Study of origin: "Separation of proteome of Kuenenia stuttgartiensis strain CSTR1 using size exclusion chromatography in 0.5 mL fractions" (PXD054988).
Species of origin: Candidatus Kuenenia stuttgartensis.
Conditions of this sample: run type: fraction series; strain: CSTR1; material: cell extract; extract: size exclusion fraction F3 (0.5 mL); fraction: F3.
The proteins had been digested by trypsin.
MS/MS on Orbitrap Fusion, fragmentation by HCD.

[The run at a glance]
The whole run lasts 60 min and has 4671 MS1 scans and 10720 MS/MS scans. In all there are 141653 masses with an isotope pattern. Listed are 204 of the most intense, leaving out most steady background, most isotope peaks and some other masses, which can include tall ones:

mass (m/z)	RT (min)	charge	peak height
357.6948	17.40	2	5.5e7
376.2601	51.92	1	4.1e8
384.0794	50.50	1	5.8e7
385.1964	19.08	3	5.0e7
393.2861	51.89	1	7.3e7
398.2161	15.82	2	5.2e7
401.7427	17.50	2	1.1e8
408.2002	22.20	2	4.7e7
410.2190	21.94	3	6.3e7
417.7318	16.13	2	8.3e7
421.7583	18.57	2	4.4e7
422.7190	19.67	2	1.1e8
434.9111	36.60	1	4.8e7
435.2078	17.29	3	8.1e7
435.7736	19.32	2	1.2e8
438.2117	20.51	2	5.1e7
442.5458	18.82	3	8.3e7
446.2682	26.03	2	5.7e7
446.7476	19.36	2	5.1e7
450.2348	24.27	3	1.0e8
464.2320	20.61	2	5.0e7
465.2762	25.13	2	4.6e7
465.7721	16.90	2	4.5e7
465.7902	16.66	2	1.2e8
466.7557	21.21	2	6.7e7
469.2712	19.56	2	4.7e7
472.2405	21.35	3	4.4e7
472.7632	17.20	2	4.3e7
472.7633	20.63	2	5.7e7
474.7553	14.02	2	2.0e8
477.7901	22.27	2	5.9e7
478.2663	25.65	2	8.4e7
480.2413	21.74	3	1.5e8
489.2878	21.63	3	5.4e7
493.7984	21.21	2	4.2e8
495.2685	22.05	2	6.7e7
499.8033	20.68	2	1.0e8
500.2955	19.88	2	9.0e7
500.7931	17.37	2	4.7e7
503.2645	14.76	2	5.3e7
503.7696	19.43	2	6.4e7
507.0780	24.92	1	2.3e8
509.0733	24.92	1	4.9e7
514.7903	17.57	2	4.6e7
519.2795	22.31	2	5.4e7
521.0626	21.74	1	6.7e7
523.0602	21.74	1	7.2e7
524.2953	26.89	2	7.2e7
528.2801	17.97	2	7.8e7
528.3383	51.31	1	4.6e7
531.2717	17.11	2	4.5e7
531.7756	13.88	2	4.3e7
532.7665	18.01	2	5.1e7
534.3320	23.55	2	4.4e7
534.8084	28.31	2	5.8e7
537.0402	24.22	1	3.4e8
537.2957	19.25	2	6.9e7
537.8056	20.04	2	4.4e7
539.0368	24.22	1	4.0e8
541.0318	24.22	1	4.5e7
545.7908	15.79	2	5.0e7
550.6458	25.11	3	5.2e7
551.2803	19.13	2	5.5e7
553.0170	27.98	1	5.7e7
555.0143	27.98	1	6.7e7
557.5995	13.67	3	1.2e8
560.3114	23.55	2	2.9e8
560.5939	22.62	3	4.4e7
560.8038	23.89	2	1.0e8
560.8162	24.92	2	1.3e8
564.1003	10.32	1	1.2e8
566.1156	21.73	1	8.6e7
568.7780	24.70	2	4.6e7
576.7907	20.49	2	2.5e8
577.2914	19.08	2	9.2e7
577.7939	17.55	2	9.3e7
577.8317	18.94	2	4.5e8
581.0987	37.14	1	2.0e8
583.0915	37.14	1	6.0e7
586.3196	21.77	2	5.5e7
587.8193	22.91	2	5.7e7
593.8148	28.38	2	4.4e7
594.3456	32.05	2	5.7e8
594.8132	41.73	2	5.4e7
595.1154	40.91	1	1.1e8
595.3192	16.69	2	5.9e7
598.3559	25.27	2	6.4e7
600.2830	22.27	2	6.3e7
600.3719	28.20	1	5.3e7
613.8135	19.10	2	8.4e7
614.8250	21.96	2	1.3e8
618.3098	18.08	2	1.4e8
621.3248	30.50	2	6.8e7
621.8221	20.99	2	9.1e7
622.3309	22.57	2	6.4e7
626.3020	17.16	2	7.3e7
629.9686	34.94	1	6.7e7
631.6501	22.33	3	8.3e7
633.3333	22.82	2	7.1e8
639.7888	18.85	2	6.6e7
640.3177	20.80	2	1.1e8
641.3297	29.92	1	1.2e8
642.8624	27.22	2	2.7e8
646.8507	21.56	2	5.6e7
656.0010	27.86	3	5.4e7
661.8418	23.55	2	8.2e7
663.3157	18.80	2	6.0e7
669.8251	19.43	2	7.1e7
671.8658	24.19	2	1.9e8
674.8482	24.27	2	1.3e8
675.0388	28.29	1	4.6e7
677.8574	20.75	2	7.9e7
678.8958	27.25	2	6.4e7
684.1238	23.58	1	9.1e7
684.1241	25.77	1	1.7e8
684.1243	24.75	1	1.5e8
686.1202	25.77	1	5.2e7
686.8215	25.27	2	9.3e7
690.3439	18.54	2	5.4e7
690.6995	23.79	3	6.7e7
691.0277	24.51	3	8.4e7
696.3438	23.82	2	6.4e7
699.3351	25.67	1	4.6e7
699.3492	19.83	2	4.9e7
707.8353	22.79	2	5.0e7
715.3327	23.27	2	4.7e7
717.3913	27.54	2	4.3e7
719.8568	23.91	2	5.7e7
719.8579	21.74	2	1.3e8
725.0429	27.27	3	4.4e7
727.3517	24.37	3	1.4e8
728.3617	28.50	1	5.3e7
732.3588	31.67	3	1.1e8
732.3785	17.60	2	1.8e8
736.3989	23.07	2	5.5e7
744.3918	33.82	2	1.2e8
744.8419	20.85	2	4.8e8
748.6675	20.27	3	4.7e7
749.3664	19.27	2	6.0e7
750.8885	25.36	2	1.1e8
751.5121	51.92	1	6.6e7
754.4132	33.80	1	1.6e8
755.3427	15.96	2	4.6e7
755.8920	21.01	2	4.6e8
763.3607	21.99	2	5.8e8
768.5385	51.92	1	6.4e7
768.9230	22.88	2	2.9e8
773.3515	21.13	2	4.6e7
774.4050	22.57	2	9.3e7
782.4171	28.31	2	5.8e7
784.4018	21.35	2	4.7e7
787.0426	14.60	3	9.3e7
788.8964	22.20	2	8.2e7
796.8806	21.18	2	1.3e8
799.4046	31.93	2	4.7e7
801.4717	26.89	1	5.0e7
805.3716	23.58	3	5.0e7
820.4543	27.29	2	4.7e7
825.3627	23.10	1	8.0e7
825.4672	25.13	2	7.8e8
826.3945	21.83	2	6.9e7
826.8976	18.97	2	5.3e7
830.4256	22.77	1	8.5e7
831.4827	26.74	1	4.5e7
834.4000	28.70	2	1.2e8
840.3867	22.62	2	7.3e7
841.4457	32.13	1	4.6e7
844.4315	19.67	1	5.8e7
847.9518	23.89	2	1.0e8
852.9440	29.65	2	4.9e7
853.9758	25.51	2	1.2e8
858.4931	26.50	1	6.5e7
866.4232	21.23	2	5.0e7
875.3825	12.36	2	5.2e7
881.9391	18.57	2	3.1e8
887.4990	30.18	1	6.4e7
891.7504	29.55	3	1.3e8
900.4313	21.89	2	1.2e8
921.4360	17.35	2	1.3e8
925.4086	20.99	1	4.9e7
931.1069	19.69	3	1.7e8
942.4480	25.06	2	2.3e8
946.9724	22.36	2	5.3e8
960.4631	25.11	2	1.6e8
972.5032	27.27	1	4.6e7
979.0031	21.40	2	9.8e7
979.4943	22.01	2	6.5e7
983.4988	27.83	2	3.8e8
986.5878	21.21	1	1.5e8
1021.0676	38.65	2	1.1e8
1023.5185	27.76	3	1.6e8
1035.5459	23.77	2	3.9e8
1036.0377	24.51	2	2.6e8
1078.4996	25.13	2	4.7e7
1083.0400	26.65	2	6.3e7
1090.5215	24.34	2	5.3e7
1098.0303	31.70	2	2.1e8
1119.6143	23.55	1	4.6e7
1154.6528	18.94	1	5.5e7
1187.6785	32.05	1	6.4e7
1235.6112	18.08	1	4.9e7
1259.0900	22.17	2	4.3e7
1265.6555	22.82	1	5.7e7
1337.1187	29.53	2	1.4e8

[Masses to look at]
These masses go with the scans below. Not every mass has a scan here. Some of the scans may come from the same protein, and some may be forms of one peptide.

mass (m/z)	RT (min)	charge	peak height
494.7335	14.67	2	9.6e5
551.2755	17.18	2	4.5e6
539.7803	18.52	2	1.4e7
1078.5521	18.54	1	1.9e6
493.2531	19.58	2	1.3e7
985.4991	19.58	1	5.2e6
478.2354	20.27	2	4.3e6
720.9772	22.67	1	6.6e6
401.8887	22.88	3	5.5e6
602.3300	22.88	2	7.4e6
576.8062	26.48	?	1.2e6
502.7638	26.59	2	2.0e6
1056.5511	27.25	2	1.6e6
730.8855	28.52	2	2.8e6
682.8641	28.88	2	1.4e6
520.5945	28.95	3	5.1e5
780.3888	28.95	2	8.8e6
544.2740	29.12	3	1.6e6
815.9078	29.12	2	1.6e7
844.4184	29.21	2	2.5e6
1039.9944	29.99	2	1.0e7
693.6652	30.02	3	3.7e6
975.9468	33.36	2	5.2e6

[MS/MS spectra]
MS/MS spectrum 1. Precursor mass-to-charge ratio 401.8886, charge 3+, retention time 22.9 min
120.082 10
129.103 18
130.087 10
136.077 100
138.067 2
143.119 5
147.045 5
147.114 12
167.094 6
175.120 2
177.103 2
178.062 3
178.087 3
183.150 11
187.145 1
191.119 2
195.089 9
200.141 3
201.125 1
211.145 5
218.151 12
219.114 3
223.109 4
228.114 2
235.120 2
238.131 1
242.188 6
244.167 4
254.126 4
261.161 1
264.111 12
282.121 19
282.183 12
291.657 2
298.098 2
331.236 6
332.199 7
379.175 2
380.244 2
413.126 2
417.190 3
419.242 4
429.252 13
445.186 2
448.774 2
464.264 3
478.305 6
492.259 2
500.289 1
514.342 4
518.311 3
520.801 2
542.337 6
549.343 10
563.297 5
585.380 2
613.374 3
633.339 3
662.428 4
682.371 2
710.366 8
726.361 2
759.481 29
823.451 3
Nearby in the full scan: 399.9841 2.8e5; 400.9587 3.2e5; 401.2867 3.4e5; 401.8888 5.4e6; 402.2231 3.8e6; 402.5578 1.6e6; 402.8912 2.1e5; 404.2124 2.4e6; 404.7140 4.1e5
Interpreted peaks: 136.077: imm. Y, 759.481: y7, 282.121: int(SGH), 129.103: y1-H2O, 429.252: int(PIAF), 282.183: int(PIA), 218.151: y2, 147.114: y1, 264.111: int(SGH-H2O), 183.150: int(PI-CO), 130.087: y1-NH3, 549.343: y5, 120.082: imm. F, 195.089: int(GH), 332.199: int(IAF), 331.236: y3, 167.094: int(GH-CO), 478.305: y4, 542.337: int(PIAFL), 211.145: int(PI), 223.109: a2, 662.428: y6, 419.242: int(HPIA), 219.114: int(AF), 613.374: int(PIAFLA), 417.190: a4, 200.141: y2-H2O, 380.244: y7(2+), 520.801: y10(2+), 726.361: b7, 448.774: y8(2+), 445.186: b4, 235.120: int(HP), 191.119: int(AF-CO), 379.175: int(SGHP), 201.125: y2-NH3, 261.161: int(FL)
Candidate sequences:
1. YSGHPIAFLAK (prob. 99%)
From: Uncharacterized protein (kuste2346, Q1Q690, Kuenenia stuttgartiensis)

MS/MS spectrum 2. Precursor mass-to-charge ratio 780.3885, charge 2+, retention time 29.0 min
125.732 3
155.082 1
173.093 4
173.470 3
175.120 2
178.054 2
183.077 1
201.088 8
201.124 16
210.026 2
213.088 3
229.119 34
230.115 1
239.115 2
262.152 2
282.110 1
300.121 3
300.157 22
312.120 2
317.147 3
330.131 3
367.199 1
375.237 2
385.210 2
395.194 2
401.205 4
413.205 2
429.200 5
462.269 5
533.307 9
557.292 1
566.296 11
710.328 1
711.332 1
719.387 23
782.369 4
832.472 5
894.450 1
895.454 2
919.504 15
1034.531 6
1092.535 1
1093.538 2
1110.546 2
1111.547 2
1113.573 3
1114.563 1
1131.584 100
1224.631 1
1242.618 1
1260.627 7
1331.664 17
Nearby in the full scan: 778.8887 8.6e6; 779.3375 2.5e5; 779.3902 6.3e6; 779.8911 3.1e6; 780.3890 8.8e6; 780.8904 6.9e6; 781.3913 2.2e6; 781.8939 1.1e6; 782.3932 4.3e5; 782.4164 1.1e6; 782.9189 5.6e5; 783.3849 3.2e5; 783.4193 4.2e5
Interpreted peaks: 1131.584: y10, 229.119: b2, 719.387: y6, 300.157: b3, 1331.664: y12, 201.124: a2, 919.504: y8, 566.296: y10(2+), 533.307: y5, 201.088: int(EA), 1260.627: y11, 1034.531: y9, 462.269: y4, 429.200: b4, 832.472: y7, 401.205: a4, 173.093: int(EA-CO), 300.121: int(PDS), 330.131: int(EAE), 1113.573: y10-H2O, 213.088: int(PD), 413.205: int(PDSI), 262.152: y2, 175.120: y1, 312.120: int(EAE-H2O), 375.237: y3, 183.077: int(EA-H2O), 1242.618: y11-H2O, 557.292: y10-H2O(2+), 1114.563: y10-NH3, 282.110: int(PDS-H2O)
Candidate sequences:
1. VEAEPDSIWASLSR (prob. 99%)
From: Uncharacterized protein (kuste2346, Q1Q690, Kuenenia stuttgartiensis)

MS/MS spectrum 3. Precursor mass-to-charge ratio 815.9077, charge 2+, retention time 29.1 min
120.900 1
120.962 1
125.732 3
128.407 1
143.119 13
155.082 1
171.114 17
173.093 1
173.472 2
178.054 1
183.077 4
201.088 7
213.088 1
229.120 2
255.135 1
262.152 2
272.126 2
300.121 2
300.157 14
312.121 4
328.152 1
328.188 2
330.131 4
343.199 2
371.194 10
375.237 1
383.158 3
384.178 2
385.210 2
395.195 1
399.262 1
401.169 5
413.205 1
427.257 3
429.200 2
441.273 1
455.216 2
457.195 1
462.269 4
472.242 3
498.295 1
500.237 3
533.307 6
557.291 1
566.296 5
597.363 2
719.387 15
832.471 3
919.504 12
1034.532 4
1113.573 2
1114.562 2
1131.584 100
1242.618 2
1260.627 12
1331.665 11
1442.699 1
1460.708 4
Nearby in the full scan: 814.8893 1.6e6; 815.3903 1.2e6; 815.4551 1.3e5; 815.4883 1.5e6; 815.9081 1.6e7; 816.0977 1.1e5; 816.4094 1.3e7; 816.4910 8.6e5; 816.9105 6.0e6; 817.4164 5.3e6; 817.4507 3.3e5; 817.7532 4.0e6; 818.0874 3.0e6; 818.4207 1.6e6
Relative to scan 2, the neutral mass is about 71.04 Da heavier. Recurring here: scan 2's y6, y7, y8, y9, y10, y10(2+), y11 and y12. Moved by the same mass: that scan's b2 to 300.157 (b3 here), b3 to 371.194 (b4 here), b4 to 500.237 (b5 here).
Interpreted peaks: 1131.584: y10, 171.114: b2, 719.387: y6, 300.157: b3, 143.119: a2, 919.504: y8, 1260.627: y11, 1331.665: y12, 371.194: b4, 201.088: int(EA), 533.307: y5, 566.296: y10(2+), 330.131: int(EAE), 1460.708: y13, 183.077: int(EA-H2O), 312.121: int(EAE-H2O), 462.269: y4, 1034.532: y9, 500.237: b5, 832.471: y7, 472.242: a5, 1113.573: y10-H2O, 300.121: int(PDS), 1242.618: y11-H2O, 262.152: y2, 229.120: int(VE), 343.199: a4, 429.200: int(VEAE), 1114.562: y10-NH3, 173.093: int(EA-CO), 375.237: y3, 213.088: int(PD), 1442.699: y13-H2O, 557.291: y10-H2O(2+), 413.205: int(PDSI)
Candidate sequences:
1. AVEAEPDSIWASLSR (prob. 99%)
From: Uncharacterized protein (kuste2346, Q1Q690, Kuenenia stuttgartiensis)

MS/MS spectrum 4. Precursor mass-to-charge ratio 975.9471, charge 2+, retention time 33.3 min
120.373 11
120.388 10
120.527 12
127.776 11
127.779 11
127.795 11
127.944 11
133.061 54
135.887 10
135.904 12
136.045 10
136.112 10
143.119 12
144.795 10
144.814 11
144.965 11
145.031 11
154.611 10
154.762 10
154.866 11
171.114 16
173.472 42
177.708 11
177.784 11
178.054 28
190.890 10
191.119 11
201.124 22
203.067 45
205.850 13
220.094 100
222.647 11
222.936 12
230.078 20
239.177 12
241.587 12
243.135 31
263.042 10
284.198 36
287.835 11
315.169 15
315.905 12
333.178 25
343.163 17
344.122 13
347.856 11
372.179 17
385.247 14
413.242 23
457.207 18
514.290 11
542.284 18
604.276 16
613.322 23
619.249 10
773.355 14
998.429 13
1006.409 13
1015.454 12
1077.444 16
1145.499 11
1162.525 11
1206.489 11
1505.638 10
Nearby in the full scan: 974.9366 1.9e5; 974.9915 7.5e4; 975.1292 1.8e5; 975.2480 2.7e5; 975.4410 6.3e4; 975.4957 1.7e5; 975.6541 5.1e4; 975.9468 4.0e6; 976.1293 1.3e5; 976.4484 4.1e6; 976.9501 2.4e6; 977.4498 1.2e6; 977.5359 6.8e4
Interpreted peaks: 220.094: y2, 133.061: y1, 203.067: y2-NH3, 284.198: b3, 243.135: int(LE), 333.178: y3, 613.322: b6, 413.242: b4, 201.124: int(LS), 230.078: int(ND), 457.207: int(NDNL), 542.284: b5, 372.179: int(LEE), 343.163: int(DNL), 171.114: b2, 315.169: y3-H2O, 385.247: a4, 773.355: b7, 998.429: b9-NH3, 344.122: int(NDN), 1015.454: b9, 143.119: a2, 514.290: a5, 1145.499: b10-NH3, 1162.525: b10, 1505.638: b13
Candidate sequences:
1. GLLEEAC[Carbamidomethyl]NQFNDNLLSN (prob. 99%)
From: Uncharacterized protein (kuste2346, Q1Q690, Kuenenia stuttgartiensis)

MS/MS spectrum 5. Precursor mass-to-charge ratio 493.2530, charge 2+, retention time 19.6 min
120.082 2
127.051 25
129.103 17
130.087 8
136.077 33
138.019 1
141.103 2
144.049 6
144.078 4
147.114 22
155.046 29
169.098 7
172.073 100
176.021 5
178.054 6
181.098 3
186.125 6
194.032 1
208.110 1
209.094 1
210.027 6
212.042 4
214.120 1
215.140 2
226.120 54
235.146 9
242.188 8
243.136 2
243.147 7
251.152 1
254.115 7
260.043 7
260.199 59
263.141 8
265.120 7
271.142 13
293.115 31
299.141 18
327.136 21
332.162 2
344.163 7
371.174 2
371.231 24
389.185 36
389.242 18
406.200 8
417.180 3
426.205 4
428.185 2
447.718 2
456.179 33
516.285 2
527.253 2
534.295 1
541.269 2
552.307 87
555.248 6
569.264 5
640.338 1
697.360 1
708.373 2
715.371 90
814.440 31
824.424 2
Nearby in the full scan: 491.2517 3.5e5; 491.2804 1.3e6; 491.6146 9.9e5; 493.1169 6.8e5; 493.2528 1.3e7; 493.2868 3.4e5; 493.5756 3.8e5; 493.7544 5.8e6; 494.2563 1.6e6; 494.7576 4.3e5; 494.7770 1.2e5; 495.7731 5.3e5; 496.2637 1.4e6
Interpreted peaks: 172.073: b2, 715.371: y5, 552.307: y4, 260.199: y2, 136.077: imm. Y, 456.179: int(YYE), 293.115: int(YE), 814.440: y6, 155.046: b2-NH3, 371.231: y3-H2O, 147.114: y1, 327.136: int(YY), 389.242: y3, 299.141: int(YY-CO), 129.103: y1-H2O, 271.142: b3, 235.146: int(VY-CO), 263.141: int(VY), 242.188: y2-H2O, 130.087: y1-NH3, 406.200: int(YEL), 254.115: b3-NH3, 243.147: a3, 265.120: int(YE-CO), 555.248: int(VYYE), 186.125: int(NV-CO), 569.264: int(YYEL), 426.205: int(VYY), 144.078: a2, 417.180: b4-NH3, 215.140: int(EL-CO), 243.136: int(EL), 697.360: y5-H2O, 534.295: y4-H2O, 214.120: int(NV)
Candidate sequences:
1. GNVYYELK (prob. 99%)
From: Uncharacterized protein (kuste2346, Q1Q690, Kuenenia stuttgartiensis)

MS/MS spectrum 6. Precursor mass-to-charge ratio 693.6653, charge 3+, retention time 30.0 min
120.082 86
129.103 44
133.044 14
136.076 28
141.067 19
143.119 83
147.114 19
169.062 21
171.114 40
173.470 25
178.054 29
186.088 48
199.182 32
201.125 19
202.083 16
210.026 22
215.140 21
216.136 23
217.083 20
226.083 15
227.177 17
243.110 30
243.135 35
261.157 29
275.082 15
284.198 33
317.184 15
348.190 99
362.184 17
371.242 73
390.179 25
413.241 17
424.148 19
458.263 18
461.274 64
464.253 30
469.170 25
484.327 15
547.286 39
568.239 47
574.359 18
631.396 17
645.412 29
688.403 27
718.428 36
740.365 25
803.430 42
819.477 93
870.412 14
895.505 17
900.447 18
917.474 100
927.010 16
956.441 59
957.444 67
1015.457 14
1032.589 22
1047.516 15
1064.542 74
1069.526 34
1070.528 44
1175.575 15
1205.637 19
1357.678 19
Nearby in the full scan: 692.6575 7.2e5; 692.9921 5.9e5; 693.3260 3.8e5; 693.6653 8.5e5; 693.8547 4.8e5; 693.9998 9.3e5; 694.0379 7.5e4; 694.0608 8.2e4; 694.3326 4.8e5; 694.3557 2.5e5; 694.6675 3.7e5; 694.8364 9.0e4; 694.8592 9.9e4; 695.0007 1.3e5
Against scan 4, the neutral mass is about 128.09 Da heavier. Shared peaks include scan 4's b2, b3, b4 and b9. Moved by the same mass: scan 4's y1 to 261.157 (y2 here), y2 to 348.190 (y3 here), y3 to 461.274 (y4 here).
Interpreted peaks: 917.474: y8, 348.190: y3, 120.082: imm. F, 143.119: a2, 1064.542: y9, 461.274: y4, 129.103: y1-H2O, 803.430: y7, 171.114: b2, 284.198: b3, 261.157: y2, 688.403: y6, 390.179: int(NQF), 147.114: y1, 574.359: y5, 900.447: y8-NH3, 413.241: b4, 1175.575: y10-NH3, 1047.516: y9-NH3, 133.044: imm. C(cam), 1015.457: b9
Candidate sequences:
1. GLLEEAC[Carbamidomethyl]NQFNDNLLSNK (prob. 99%)
From: Uncharacterized protein (kuste2346, Q1Q690, Kuenenia stuttgartiensis)

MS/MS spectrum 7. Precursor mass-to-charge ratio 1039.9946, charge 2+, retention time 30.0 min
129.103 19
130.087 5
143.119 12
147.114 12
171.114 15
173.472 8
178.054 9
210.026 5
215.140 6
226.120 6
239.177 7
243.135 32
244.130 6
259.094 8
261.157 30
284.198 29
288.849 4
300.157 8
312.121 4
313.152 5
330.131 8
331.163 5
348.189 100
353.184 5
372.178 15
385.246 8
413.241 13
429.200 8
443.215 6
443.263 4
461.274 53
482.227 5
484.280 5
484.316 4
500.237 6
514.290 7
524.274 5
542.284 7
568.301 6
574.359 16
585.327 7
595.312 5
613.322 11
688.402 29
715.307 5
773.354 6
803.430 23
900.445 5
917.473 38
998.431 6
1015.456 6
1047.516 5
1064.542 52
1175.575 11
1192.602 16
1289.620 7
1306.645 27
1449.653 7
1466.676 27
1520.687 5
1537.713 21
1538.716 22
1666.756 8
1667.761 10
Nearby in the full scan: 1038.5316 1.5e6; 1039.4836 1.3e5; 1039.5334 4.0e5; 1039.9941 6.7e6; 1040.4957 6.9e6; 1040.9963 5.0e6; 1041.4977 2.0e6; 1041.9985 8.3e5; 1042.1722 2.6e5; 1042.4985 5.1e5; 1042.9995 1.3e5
The same neutral mass as scan 6, in a different charge state and at about the same time. Recurring here: scan 6's y2, y3, y4, y5, y6, y7, y8 and y9.
Interpreted peaks: 348.189: y3, 461.274: y4, 1064.542: y9, 917.473: y8, 243.135: int(LE), 261.157: y2, 284.198: b3, 688.402: y6, 1306.645: y11, 1466.676: y12, 803.430: y7, 1538.716: y13 iso1, 1537.713: y13, 129.103: y1-H2O, 574.359: y5, 1192.602: y10, 171.114: b2, 372.178: int(LEE), 413.241: b4, 143.119: a2, 147.114: y1, 613.322: b6, 1175.575: y10-NH3, 1667.761: y14 iso1, 385.246: a4, 330.131: int(EEA), 259.094: int(EE), 1666.756: y14, 1449.653: y12-NH3, 585.327: a6, 514.290: a5, 542.284: b5, 1289.620: y11-NH3, 998.431: b9-NH3, 244.130: y2-NH3, 215.140: int(LE-CO), 1015.456: b9, 773.354: b7, 443.215: int(LEEA), 1047.516: y9-NH3, 524.274: b5-H2O, 1520.687: y13-NH3, 900.445: y8-NH3, 331.163: y3-NH3, 595.312: b6-H2O, 130.087: y1-NH3, 312.121: int(EEA-H2O), 443.263: y4-H2O
Candidate sequences:
1. GLLEEAC[Carbamidomethyl]NQFNDNLLSNK (prob. 99%)
From: Uncharacterized protein (kuste2346, Q1Q690, Kuenenia stuttgartiensis)

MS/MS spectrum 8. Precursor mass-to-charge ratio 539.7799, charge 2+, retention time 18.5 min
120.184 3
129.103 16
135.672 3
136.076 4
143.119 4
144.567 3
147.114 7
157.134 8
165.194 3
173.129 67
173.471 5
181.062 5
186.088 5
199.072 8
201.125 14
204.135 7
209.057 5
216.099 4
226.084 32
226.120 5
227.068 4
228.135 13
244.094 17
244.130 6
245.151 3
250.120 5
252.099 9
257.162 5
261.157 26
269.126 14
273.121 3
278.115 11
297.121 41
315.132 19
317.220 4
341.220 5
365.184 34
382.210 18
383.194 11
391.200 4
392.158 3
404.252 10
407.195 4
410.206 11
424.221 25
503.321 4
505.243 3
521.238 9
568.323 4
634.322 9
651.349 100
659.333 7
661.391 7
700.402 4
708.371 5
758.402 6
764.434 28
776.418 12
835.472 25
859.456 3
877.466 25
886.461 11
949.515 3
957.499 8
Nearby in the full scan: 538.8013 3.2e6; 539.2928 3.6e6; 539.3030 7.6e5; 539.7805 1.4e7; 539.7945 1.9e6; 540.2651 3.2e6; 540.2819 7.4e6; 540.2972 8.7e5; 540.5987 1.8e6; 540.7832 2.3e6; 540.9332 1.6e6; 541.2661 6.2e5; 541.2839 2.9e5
Interpreted peaks: 651.349: y5, 297.121: b3-H2O, 226.084: b2-H2O, 764.434: y6, 261.157: y2, 424.221: y3, 835.472: y7, 315.132: b3, 244.094: b2, 129.103: y1-H2O, 228.135: int(LN), 278.115: int(NY), 410.206: b4-H2O, 521.238: y4-NH3, 634.322: y5-NH3, 147.114: y1, 244.130: y2-NH3, 250.120: int(NY-CO), 186.088: int(NA), 341.220: int(ILN), 227.068: b2-NH3, 136.076: imm. Y, 407.195: y3-NH3, 216.099: a2, 391.200: int(LNY), 505.243: int(LNYN), 392.158: int(NYN), 949.515: y8
Candidate sequences:
1. ENAILNYNK (prob. 99%)
From: Uncharacterized protein (kuste2346, Q1Q690, Kuenenia stuttgartiensis)
Probably co-isolated: SITNGTVSIGK/2 at m/z 538.80, with 201.125: b2, 204.135: y2, 317.220: y3, 404.252: y4, 503.321: y5, 661.391: y7

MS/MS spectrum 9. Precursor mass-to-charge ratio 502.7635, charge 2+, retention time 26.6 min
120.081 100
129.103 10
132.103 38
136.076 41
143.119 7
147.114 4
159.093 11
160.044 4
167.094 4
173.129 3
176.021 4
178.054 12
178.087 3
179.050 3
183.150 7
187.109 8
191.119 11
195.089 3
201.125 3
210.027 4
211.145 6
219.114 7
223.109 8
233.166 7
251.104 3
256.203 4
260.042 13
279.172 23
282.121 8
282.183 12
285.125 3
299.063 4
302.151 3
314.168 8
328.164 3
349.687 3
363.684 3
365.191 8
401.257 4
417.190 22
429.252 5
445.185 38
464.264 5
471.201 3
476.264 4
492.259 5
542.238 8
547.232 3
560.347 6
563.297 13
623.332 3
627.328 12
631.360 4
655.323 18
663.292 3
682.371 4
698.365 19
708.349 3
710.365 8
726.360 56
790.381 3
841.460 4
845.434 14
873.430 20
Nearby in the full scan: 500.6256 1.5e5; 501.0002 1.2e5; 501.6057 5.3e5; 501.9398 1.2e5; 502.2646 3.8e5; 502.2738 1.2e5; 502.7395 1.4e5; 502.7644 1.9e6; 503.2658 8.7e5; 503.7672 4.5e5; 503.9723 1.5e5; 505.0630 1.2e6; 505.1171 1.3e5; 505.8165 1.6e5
Against scan 1, the neutral mass is about 199.13 Da lighter. The peaks in common include scan 1's b4 and b7. Moved by the same mass: that scan's y3 to 132.103 (y1 here), y4 to 279.172 (y2 here), y7 to 560.347 (y5 here).
Interpreted peaks: 120.081: imm. F, 726.360: b7, 136.076: imm. Y, 132.103: y1, 445.185: b4, 279.172: y2, 417.190: a4, 873.430: b8, 698.365: a7, 655.323: b6, 845.434: a8, 282.183: int(PIA), 627.328: a6, 191.119: int(AF-CO), 282.121: int(SGH), 223.109: a2, 542.238: b5, 219.114: int(AF), 183.150: int(PI-CO), 211.145: int(PI), 560.347: y5, 429.252: int(PIAF), 167.094: int(GH-CO), 841.460: y8, 195.089: int(GH), 328.164: b6(2+), 708.349: b7-H2O, 251.104: b2, 363.684: b7(2+)
Candidate sequences:
1. YSGHPIAFL (prob. 99%)
From: Uncharacterized protein (kuste2346, Q1Q690, Kuenenia stuttgartiensis)

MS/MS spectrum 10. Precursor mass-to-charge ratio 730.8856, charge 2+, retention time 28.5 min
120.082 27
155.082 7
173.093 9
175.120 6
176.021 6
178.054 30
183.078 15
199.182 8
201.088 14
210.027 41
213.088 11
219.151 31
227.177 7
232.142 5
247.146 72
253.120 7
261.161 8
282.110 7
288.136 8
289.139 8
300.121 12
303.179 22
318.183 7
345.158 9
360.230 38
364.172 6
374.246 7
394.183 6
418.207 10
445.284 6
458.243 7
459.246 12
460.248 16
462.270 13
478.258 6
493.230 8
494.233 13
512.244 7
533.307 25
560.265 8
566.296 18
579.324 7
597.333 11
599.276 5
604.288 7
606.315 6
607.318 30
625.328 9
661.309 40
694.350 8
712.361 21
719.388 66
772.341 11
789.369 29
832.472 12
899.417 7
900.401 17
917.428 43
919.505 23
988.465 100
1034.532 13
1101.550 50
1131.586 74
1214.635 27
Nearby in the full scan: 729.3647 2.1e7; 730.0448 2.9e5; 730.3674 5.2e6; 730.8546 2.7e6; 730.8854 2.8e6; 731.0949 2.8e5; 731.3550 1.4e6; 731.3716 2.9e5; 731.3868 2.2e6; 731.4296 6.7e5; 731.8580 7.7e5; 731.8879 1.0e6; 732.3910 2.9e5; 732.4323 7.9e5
Interpreted peaks: 988.465: y9, 247.146: b2, 1101.550: y10, 917.428: y8, 661.309: y6, 360.230: b3, 219.151: a2, 789.369: y7, 1214.635: y11, 120.082: imm. F, 303.179: y3, 900.401: y8-NH3, 772.341: y7-NH3, 418.207: y4, 261.161: int(FL), 199.182: int(LL-CO), 227.177: int(LL), 604.288: y5, 374.246: int(FLL), 899.417: y8-H2O, 175.120: y1, 445.284: int(FLLA), 232.142: y2
Candidate sequences:
1. VFLLAQQGWDAGR (prob. 99%)
From: Uncharacterized protein (kuste2346, Q1Q690, Kuenenia stuttgartiensis)

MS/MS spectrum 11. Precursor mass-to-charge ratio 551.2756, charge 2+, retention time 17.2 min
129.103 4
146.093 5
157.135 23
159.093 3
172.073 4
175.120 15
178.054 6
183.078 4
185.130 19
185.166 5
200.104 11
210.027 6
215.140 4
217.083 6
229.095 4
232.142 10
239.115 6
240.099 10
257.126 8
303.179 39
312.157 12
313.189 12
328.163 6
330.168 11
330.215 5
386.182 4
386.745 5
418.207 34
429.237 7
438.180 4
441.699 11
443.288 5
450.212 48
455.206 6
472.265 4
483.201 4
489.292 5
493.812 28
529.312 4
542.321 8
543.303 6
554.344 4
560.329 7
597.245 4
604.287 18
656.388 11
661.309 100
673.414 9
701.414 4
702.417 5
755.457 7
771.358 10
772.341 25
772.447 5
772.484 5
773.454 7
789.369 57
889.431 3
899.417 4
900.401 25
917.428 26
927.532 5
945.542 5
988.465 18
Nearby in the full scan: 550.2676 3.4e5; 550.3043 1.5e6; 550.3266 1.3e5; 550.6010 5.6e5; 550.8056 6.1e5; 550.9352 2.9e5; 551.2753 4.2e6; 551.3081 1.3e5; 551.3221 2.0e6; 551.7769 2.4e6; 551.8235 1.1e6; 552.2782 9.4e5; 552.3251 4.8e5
Against scan 10, this peptide measures about 359.22 Da lighter. Recurring here: that scan's y2, y3, y4, y5, y6, y7, y8 and y9.
Interpreted peaks: 661.309: y6, 789.369: y7, 450.212: y8-H2O(2+), 303.179: y3, 418.207: y4, 917.428: y8, 772.341: y7-NH3, 900.401: y8-NH3, 157.135: a2, 185.130: b2, 988.465: y9, 604.287: y5, 175.120: y1, 313.189: b3, 200.104: int(AQ), 232.142: y2, 771.358: y7-H2O, 257.126: int(QQ), 328.163: int(AQQ), 386.182: y7-H2O(2+), 899.417: y8-H2O, 159.093: imm. W
Candidate sequences:
1. LAQQGWDAGR (prob. 99%)
From: Uncharacterized protein (kuste2346, Q1Q690, Kuenenia stuttgartiensis)

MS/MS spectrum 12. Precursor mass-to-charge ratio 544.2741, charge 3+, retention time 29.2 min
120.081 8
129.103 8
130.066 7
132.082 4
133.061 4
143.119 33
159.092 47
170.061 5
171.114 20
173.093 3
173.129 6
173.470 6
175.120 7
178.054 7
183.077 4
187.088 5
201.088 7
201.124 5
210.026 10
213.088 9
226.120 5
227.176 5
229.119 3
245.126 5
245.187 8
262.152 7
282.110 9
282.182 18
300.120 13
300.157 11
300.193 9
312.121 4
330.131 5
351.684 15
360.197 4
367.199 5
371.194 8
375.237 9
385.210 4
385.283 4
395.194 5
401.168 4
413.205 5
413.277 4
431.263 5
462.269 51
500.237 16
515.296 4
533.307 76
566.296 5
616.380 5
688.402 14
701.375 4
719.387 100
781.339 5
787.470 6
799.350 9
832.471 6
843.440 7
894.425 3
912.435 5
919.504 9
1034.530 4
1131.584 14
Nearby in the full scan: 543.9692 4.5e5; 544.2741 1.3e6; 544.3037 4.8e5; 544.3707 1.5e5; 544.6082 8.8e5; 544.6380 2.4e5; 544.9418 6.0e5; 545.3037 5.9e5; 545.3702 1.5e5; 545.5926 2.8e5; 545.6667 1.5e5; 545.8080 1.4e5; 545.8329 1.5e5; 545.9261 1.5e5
Same neutral mass as scan 3, in a different charge state and at about the same time. Shared peaks include that scan's y4, y5, y6, y7, y8, y9, y10 and y10(2+).
Interpreted peaks: 719.387: y6, 533.307: y5, 462.269: y4, 159.092: imm. W, 143.119: a2, 171.114: b2, 500.237: b5, 351.684: y6-NH3(2+), 1131.584: y10, 300.120: int(PDS), 300.157: b3, 375.237: y3, 919.504: y8, 799.350: b8, 282.110: int(PDS-H2O), 213.088: int(PD), 371.194: b4, 201.088: int(EA), 262.152: y2, 175.120: y1, 832.471: y7, 173.129: int(SI-CO), 201.124: int(SI), 245.126: y2-NH3, 781.339: b8-H2O, 413.205: int(PDSI), 566.296: y10(2+), 912.435: b9, 330.131: int(EAE), 515.296: y5-H2O, 701.375: y6-H2O, 1034.530: y9, 360.197: y6(2+), 183.077: int(EA-H2O), 312.121: int(EAE-H2O), 173.093: int(EA-CO), 229.119: int(VE), 894.425: b9-H2O
Candidate sequences:
1. AVEAEPDSIWASLSR (prob. 99%)
From: Uncharacterized protein (kuste2346, Q1Q690, Kuenenia stuttgartiensis)

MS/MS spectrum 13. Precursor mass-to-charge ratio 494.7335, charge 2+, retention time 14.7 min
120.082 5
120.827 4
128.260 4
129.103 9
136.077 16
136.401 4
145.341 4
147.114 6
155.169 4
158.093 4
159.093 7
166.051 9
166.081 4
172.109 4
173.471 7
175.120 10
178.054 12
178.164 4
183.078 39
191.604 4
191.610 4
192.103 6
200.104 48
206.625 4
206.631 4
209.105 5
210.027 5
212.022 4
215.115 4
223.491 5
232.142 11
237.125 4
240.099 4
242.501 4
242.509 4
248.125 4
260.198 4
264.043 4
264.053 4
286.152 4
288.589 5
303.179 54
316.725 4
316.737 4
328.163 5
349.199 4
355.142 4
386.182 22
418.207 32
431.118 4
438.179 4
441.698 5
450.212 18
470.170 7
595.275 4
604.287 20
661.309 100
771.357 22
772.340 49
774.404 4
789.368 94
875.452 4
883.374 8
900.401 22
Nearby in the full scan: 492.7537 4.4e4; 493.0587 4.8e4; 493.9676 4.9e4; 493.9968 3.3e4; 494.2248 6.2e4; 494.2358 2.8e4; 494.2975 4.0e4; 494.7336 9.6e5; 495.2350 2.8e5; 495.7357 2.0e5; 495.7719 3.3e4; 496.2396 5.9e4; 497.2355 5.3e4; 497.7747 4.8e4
Relative to scan 11, the neutral mass is about 113.08 Da lighter. Recurring here: that scan's y1, y2, y3, y4, y5, y6 and y7. Shifted by that mass: scan 11's b3 to 200.104 (b2 here).
Interpreted peaks: 661.309: y6, 789.368: y7, 303.179: y3, 772.340: y7-NH3, 200.104: b2, 183.078: b2-NH3, 418.207: y4, 386.182: y7-H2O(2+), 900.401: y8-NH3, 771.357: y7-H2O, 604.287: y5, 450.212: y8-H2O(2+), 232.142: y2, 175.120: y1, 159.093: imm. W, 328.163: b3, 172.109: a2, 158.093: y1-NH3, 215.115: y2-NH3, 286.152: y3-NH3
Candidate sequences:
1. AQQGWDAGR (prob. 99%)
From: Uncharacterized protein (kuste2346, Q1Q690, Kuenenia stuttgartiensis)

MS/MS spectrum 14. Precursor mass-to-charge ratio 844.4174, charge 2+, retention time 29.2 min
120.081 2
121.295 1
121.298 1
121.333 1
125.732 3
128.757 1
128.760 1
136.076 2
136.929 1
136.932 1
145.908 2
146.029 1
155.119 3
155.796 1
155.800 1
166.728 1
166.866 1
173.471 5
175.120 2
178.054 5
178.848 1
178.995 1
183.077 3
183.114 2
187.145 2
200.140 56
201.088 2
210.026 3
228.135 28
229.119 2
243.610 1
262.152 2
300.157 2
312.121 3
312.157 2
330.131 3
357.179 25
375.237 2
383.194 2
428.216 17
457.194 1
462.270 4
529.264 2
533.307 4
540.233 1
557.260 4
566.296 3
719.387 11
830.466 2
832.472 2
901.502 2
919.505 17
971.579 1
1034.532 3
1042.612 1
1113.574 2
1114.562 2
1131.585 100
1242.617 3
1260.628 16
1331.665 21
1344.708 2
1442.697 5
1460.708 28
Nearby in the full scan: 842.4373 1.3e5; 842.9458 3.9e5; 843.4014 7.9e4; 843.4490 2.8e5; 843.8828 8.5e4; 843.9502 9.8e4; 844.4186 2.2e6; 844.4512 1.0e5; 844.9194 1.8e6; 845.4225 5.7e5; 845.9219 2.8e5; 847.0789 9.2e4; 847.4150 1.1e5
Relative to scan 3, the neutral mass is about 57.02 Da heavier. Recurring here: scan 3's y7, y8, y9, y10, y10(2+), y11, y12 and y13. Shifted by that mass: scan 3's b2 to 228.135, b3 to 357.179, b4 to 428.216, b5 to 557.260.
Interpreted peaks: 1131.585: y10, 200.140: a2, 228.135: b2, 1460.708: y13, 357.179: b3, 1331.665: y12, 428.216: b4, 919.505: y8, 1260.628: y11, 719.387: y6, 1442.697: y13-H2O, 557.260: b5, 533.307: y5, 462.270: y4, 312.121: int(EAE-H2O), 330.131: int(EAE), 1034.532: y9, 183.077: int(EA-H2O), 566.296: y10(2+), 1242.617: y11-H2O, 175.120: y1, 201.088: int(EA), 832.472: y7, 1113.574: y10-H2O, 1114.562: y10-NH3, 375.237: y3, 229.119: int(VE), 901.502: y8-H2O, 300.157: int(VEA), 529.264: a5, 262.152: y2
Candidate sequences:
1. [Carbamidomethyl]-AVEAEPDSIWASLSR (prob. 65%)
2. something else (prob. 35%)
From: Uncharacterized protein (kuste2346, Q1Q690, Kuenenia stuttgartiensis), if the peptide is right

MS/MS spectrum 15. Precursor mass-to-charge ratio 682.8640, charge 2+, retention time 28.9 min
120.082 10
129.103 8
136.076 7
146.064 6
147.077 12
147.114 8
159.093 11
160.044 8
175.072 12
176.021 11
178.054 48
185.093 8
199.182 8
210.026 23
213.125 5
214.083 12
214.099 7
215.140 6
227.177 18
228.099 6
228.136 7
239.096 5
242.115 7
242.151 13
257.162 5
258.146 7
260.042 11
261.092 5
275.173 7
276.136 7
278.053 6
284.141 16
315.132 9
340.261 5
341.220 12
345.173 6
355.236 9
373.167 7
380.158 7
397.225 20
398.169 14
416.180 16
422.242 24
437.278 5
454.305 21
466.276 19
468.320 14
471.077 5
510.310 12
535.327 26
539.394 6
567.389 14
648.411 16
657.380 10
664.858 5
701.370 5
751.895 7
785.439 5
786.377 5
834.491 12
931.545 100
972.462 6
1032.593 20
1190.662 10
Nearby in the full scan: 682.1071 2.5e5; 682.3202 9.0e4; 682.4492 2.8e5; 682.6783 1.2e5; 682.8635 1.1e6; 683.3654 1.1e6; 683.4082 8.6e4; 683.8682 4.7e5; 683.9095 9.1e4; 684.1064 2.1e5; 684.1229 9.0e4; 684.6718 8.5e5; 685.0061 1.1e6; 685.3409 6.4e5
Interpreted peaks: 931.545: y7, 535.327: y4, 422.242: y3, 1032.593: y8, 397.225: int(PWI), 466.276: y7(2+), 227.177: int(IL), 648.411: y5, 416.180: b5-H2O, 284.141: int(PW), 175.072: b2, 147.077: a2, 834.491: y6, 214.083: b3-H2O, 510.310: int(PWIL), 159.093: imm. W, 120.082: imm. F, 1190.662: y10, 657.380: int(PWILF), 315.132: b4-H2O, 147.114: y1, 199.182: int(IL-CO), 129.103: y1-H2O, 276.136: int(FQ), 258.146: y2-NH3, 275.173: y2, 257.162: y2-H2O, 785.439: int(PWILFQ)
Candidate sequences:
1. SSGTTPWILFQK (prob. 99%)
From: Uncharacterized protein (kuste2346, Q1Q690, Kuenenia stuttgartiensis)

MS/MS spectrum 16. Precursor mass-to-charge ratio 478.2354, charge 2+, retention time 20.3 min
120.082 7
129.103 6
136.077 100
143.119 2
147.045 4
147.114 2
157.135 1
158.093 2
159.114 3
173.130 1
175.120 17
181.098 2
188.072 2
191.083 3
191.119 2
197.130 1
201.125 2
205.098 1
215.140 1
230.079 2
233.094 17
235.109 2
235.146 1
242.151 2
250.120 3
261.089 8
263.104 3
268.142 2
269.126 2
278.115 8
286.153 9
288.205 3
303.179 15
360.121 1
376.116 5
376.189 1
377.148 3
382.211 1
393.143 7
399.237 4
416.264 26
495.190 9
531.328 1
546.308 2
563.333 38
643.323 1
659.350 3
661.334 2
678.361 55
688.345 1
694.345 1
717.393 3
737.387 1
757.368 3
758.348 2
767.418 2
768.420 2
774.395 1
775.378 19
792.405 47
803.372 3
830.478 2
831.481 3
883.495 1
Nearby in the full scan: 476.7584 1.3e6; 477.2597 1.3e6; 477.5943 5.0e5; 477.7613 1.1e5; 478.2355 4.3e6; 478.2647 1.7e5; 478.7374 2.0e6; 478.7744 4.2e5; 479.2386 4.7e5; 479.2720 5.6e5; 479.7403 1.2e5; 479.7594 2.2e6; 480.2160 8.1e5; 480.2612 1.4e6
Interpreted peaks: 136.077: imm. Y, 678.361: y5, 792.405: y6, 563.333: y4, 416.264: y3, 775.378: y6-NH3, 175.120: y1, 303.179: y2, 286.153: y2-NH3, 278.115: b2, 261.089: b2-NH3, 120.082: imm. F, 393.143: b3, 376.116: b3-NH3, 399.237: y3-NH3, 377.148: int(NDF), 250.120: a2, 263.104: int(DF), 661.334: y5-NH3, 230.079: int(ND), 158.093: y1-NH3, 235.109: int(DF-CO), 242.151: int(LQ), 546.308: y4-NH3, 774.395: y6-H2O, 376.189: int(DFL)
Candidate sequences:
1. YNDFLQR (prob. 99%)
From: Uncharacterized protein (kuste2346, Q1Q690, Kuenenia stuttgartiensis)

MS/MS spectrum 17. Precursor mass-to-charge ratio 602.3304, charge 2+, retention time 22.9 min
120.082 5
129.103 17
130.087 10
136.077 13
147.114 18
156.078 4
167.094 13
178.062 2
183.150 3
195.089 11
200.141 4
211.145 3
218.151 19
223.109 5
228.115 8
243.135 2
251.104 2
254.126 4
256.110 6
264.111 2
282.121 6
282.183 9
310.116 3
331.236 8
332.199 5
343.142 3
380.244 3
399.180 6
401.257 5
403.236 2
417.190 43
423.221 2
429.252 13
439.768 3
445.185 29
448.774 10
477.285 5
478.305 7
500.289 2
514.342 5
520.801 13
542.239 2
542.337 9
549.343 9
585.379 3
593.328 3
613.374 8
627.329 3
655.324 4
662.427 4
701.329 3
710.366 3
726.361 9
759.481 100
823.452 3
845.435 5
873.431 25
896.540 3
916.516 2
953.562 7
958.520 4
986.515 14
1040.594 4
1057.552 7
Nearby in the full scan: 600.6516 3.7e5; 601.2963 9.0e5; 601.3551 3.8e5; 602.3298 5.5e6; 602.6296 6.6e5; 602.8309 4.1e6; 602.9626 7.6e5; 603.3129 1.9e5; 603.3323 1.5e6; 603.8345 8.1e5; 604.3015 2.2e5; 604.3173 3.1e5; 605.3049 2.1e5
Same neutral mass as scan 1, at another charge and at about the same time. The peaks in common include scan 1's y3, y4, y5, y6, y7, y7(2+), y8(2+) and y10(2+).
Interpreted peaks: 759.481: y7, 417.190: a4, 445.185: b4, 873.431: b8, 218.151: y2, 147.114: y1, 129.103: y1-H2O, 986.515: b9, 167.094: int(GH-CO), 429.252: int(PIAF), 520.801: y10(2+), 136.077: imm. Y, 195.089: int(GH), 448.774: y8(2+), 130.087: y1-NH3, 542.337: int(PIAFL), 726.361: b7, 549.343: y5, 282.183: int(PIA), 613.374: int(PIAFLA), 331.236: y3, 953.562: y9, 478.305: y4, 1057.552: b10, 282.121: int(SGH), 223.109: a2, 845.435: a8, 120.082: imm. F, 477.285: y9(2+), 332.199: int(IAF), 662.427: y6, 958.520: a9, 655.324: b6, 200.141: y2-H2O, 1040.594: y10, 183.150: int(PI-CO), 627.329: a6, 380.244: y7(2+), 211.145: int(PI), 593.328: precursor-H2O(2+), 896.540: y8, 403.236: int(AFLA), 251.104: b2, 264.111: int(SGH-H2O), 542.239: b5
Candidate sequences:
1. YSGHPIAFLAK (prob. 99%)
From: Uncharacterized protein (kuste2346, Q1Q690, Kuenenia stuttgartiensis)

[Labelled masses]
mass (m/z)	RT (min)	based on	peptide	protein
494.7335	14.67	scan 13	AQQGWDAGR	Uncharacterized protein (Q1Q690)
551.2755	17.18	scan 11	LAQQGWDAGR	Uncharacterized protein (Q1Q690)
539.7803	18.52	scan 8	ENAILNYNK	Uncharacterized protein (Q1Q690)
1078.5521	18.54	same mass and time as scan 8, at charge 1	ENAILNYNK	Uncharacterized protein (Q1Q690)
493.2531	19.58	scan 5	GNVYYELK	Uncharacterized protein (Q1Q690)
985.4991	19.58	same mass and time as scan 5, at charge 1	GNVYYELK	Uncharacterized protein (Q1Q690)
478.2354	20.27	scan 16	YNDFLQR	Uncharacterized protein (Q1Q690)
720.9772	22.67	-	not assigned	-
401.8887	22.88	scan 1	YSGHPIAFLAK	Uncharacterized protein (Q1Q690)
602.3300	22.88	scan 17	YSGHPIAFLAK	Uncharacterized protein (Q1Q690)
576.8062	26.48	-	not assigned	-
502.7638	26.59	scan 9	YSGHPIAFL	Uncharacterized protein (Q1Q690)
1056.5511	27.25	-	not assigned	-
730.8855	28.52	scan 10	VFLLAQQGWDAGR	Uncharacterized protein (Q1Q690)
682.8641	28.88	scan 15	SSGTTPWILFQK	Uncharacterized protein (Q1Q690)
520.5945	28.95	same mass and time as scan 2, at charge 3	VEAEPDSIWASLSR	Uncharacterized protein (Q1Q690)
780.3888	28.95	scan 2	VEAEPDSIWASLSR	Uncharacterized protein (Q1Q690)
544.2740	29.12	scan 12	AVEAEPDSIWASLSR	Uncharacterized protein (Q1Q690)
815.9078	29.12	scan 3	AVEAEPDSIWASLSR	Uncharacterized protein (Q1Q690)
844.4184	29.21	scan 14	[Carbamidomethyl]-AVEAEPDSIWASLSR (uncertain)	Uncharacterized protein (Q1Q690), if the peptide is right
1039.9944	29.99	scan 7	GLLEEAC[Carbamidomethyl]NQFNDNLLSNK	Uncharacterized protein (Q1Q690)
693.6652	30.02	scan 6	GLLEEAC[Carbamidomethyl]NQFNDNLLSNK	Uncharacterized protein (Q1Q690)
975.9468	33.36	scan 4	GLLEEAC[Carbamidomethyl]NQFNDNLLSN	Uncharacterized protein (Q1Q690)

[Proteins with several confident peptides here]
- Scans 1, 2, 3, 4, 5, 6, 7, 8, 9, 10, 11, 12, 13, 15, 16 and 17: 13 peptides of Uncharacterized protein (kuste2346, Q1Q690, Kuenenia stuttgartiensis). These scans cover residues 99-118, 127-144, 155-185 and 194-217 of its 224 residues. Scan 14 may belong here too.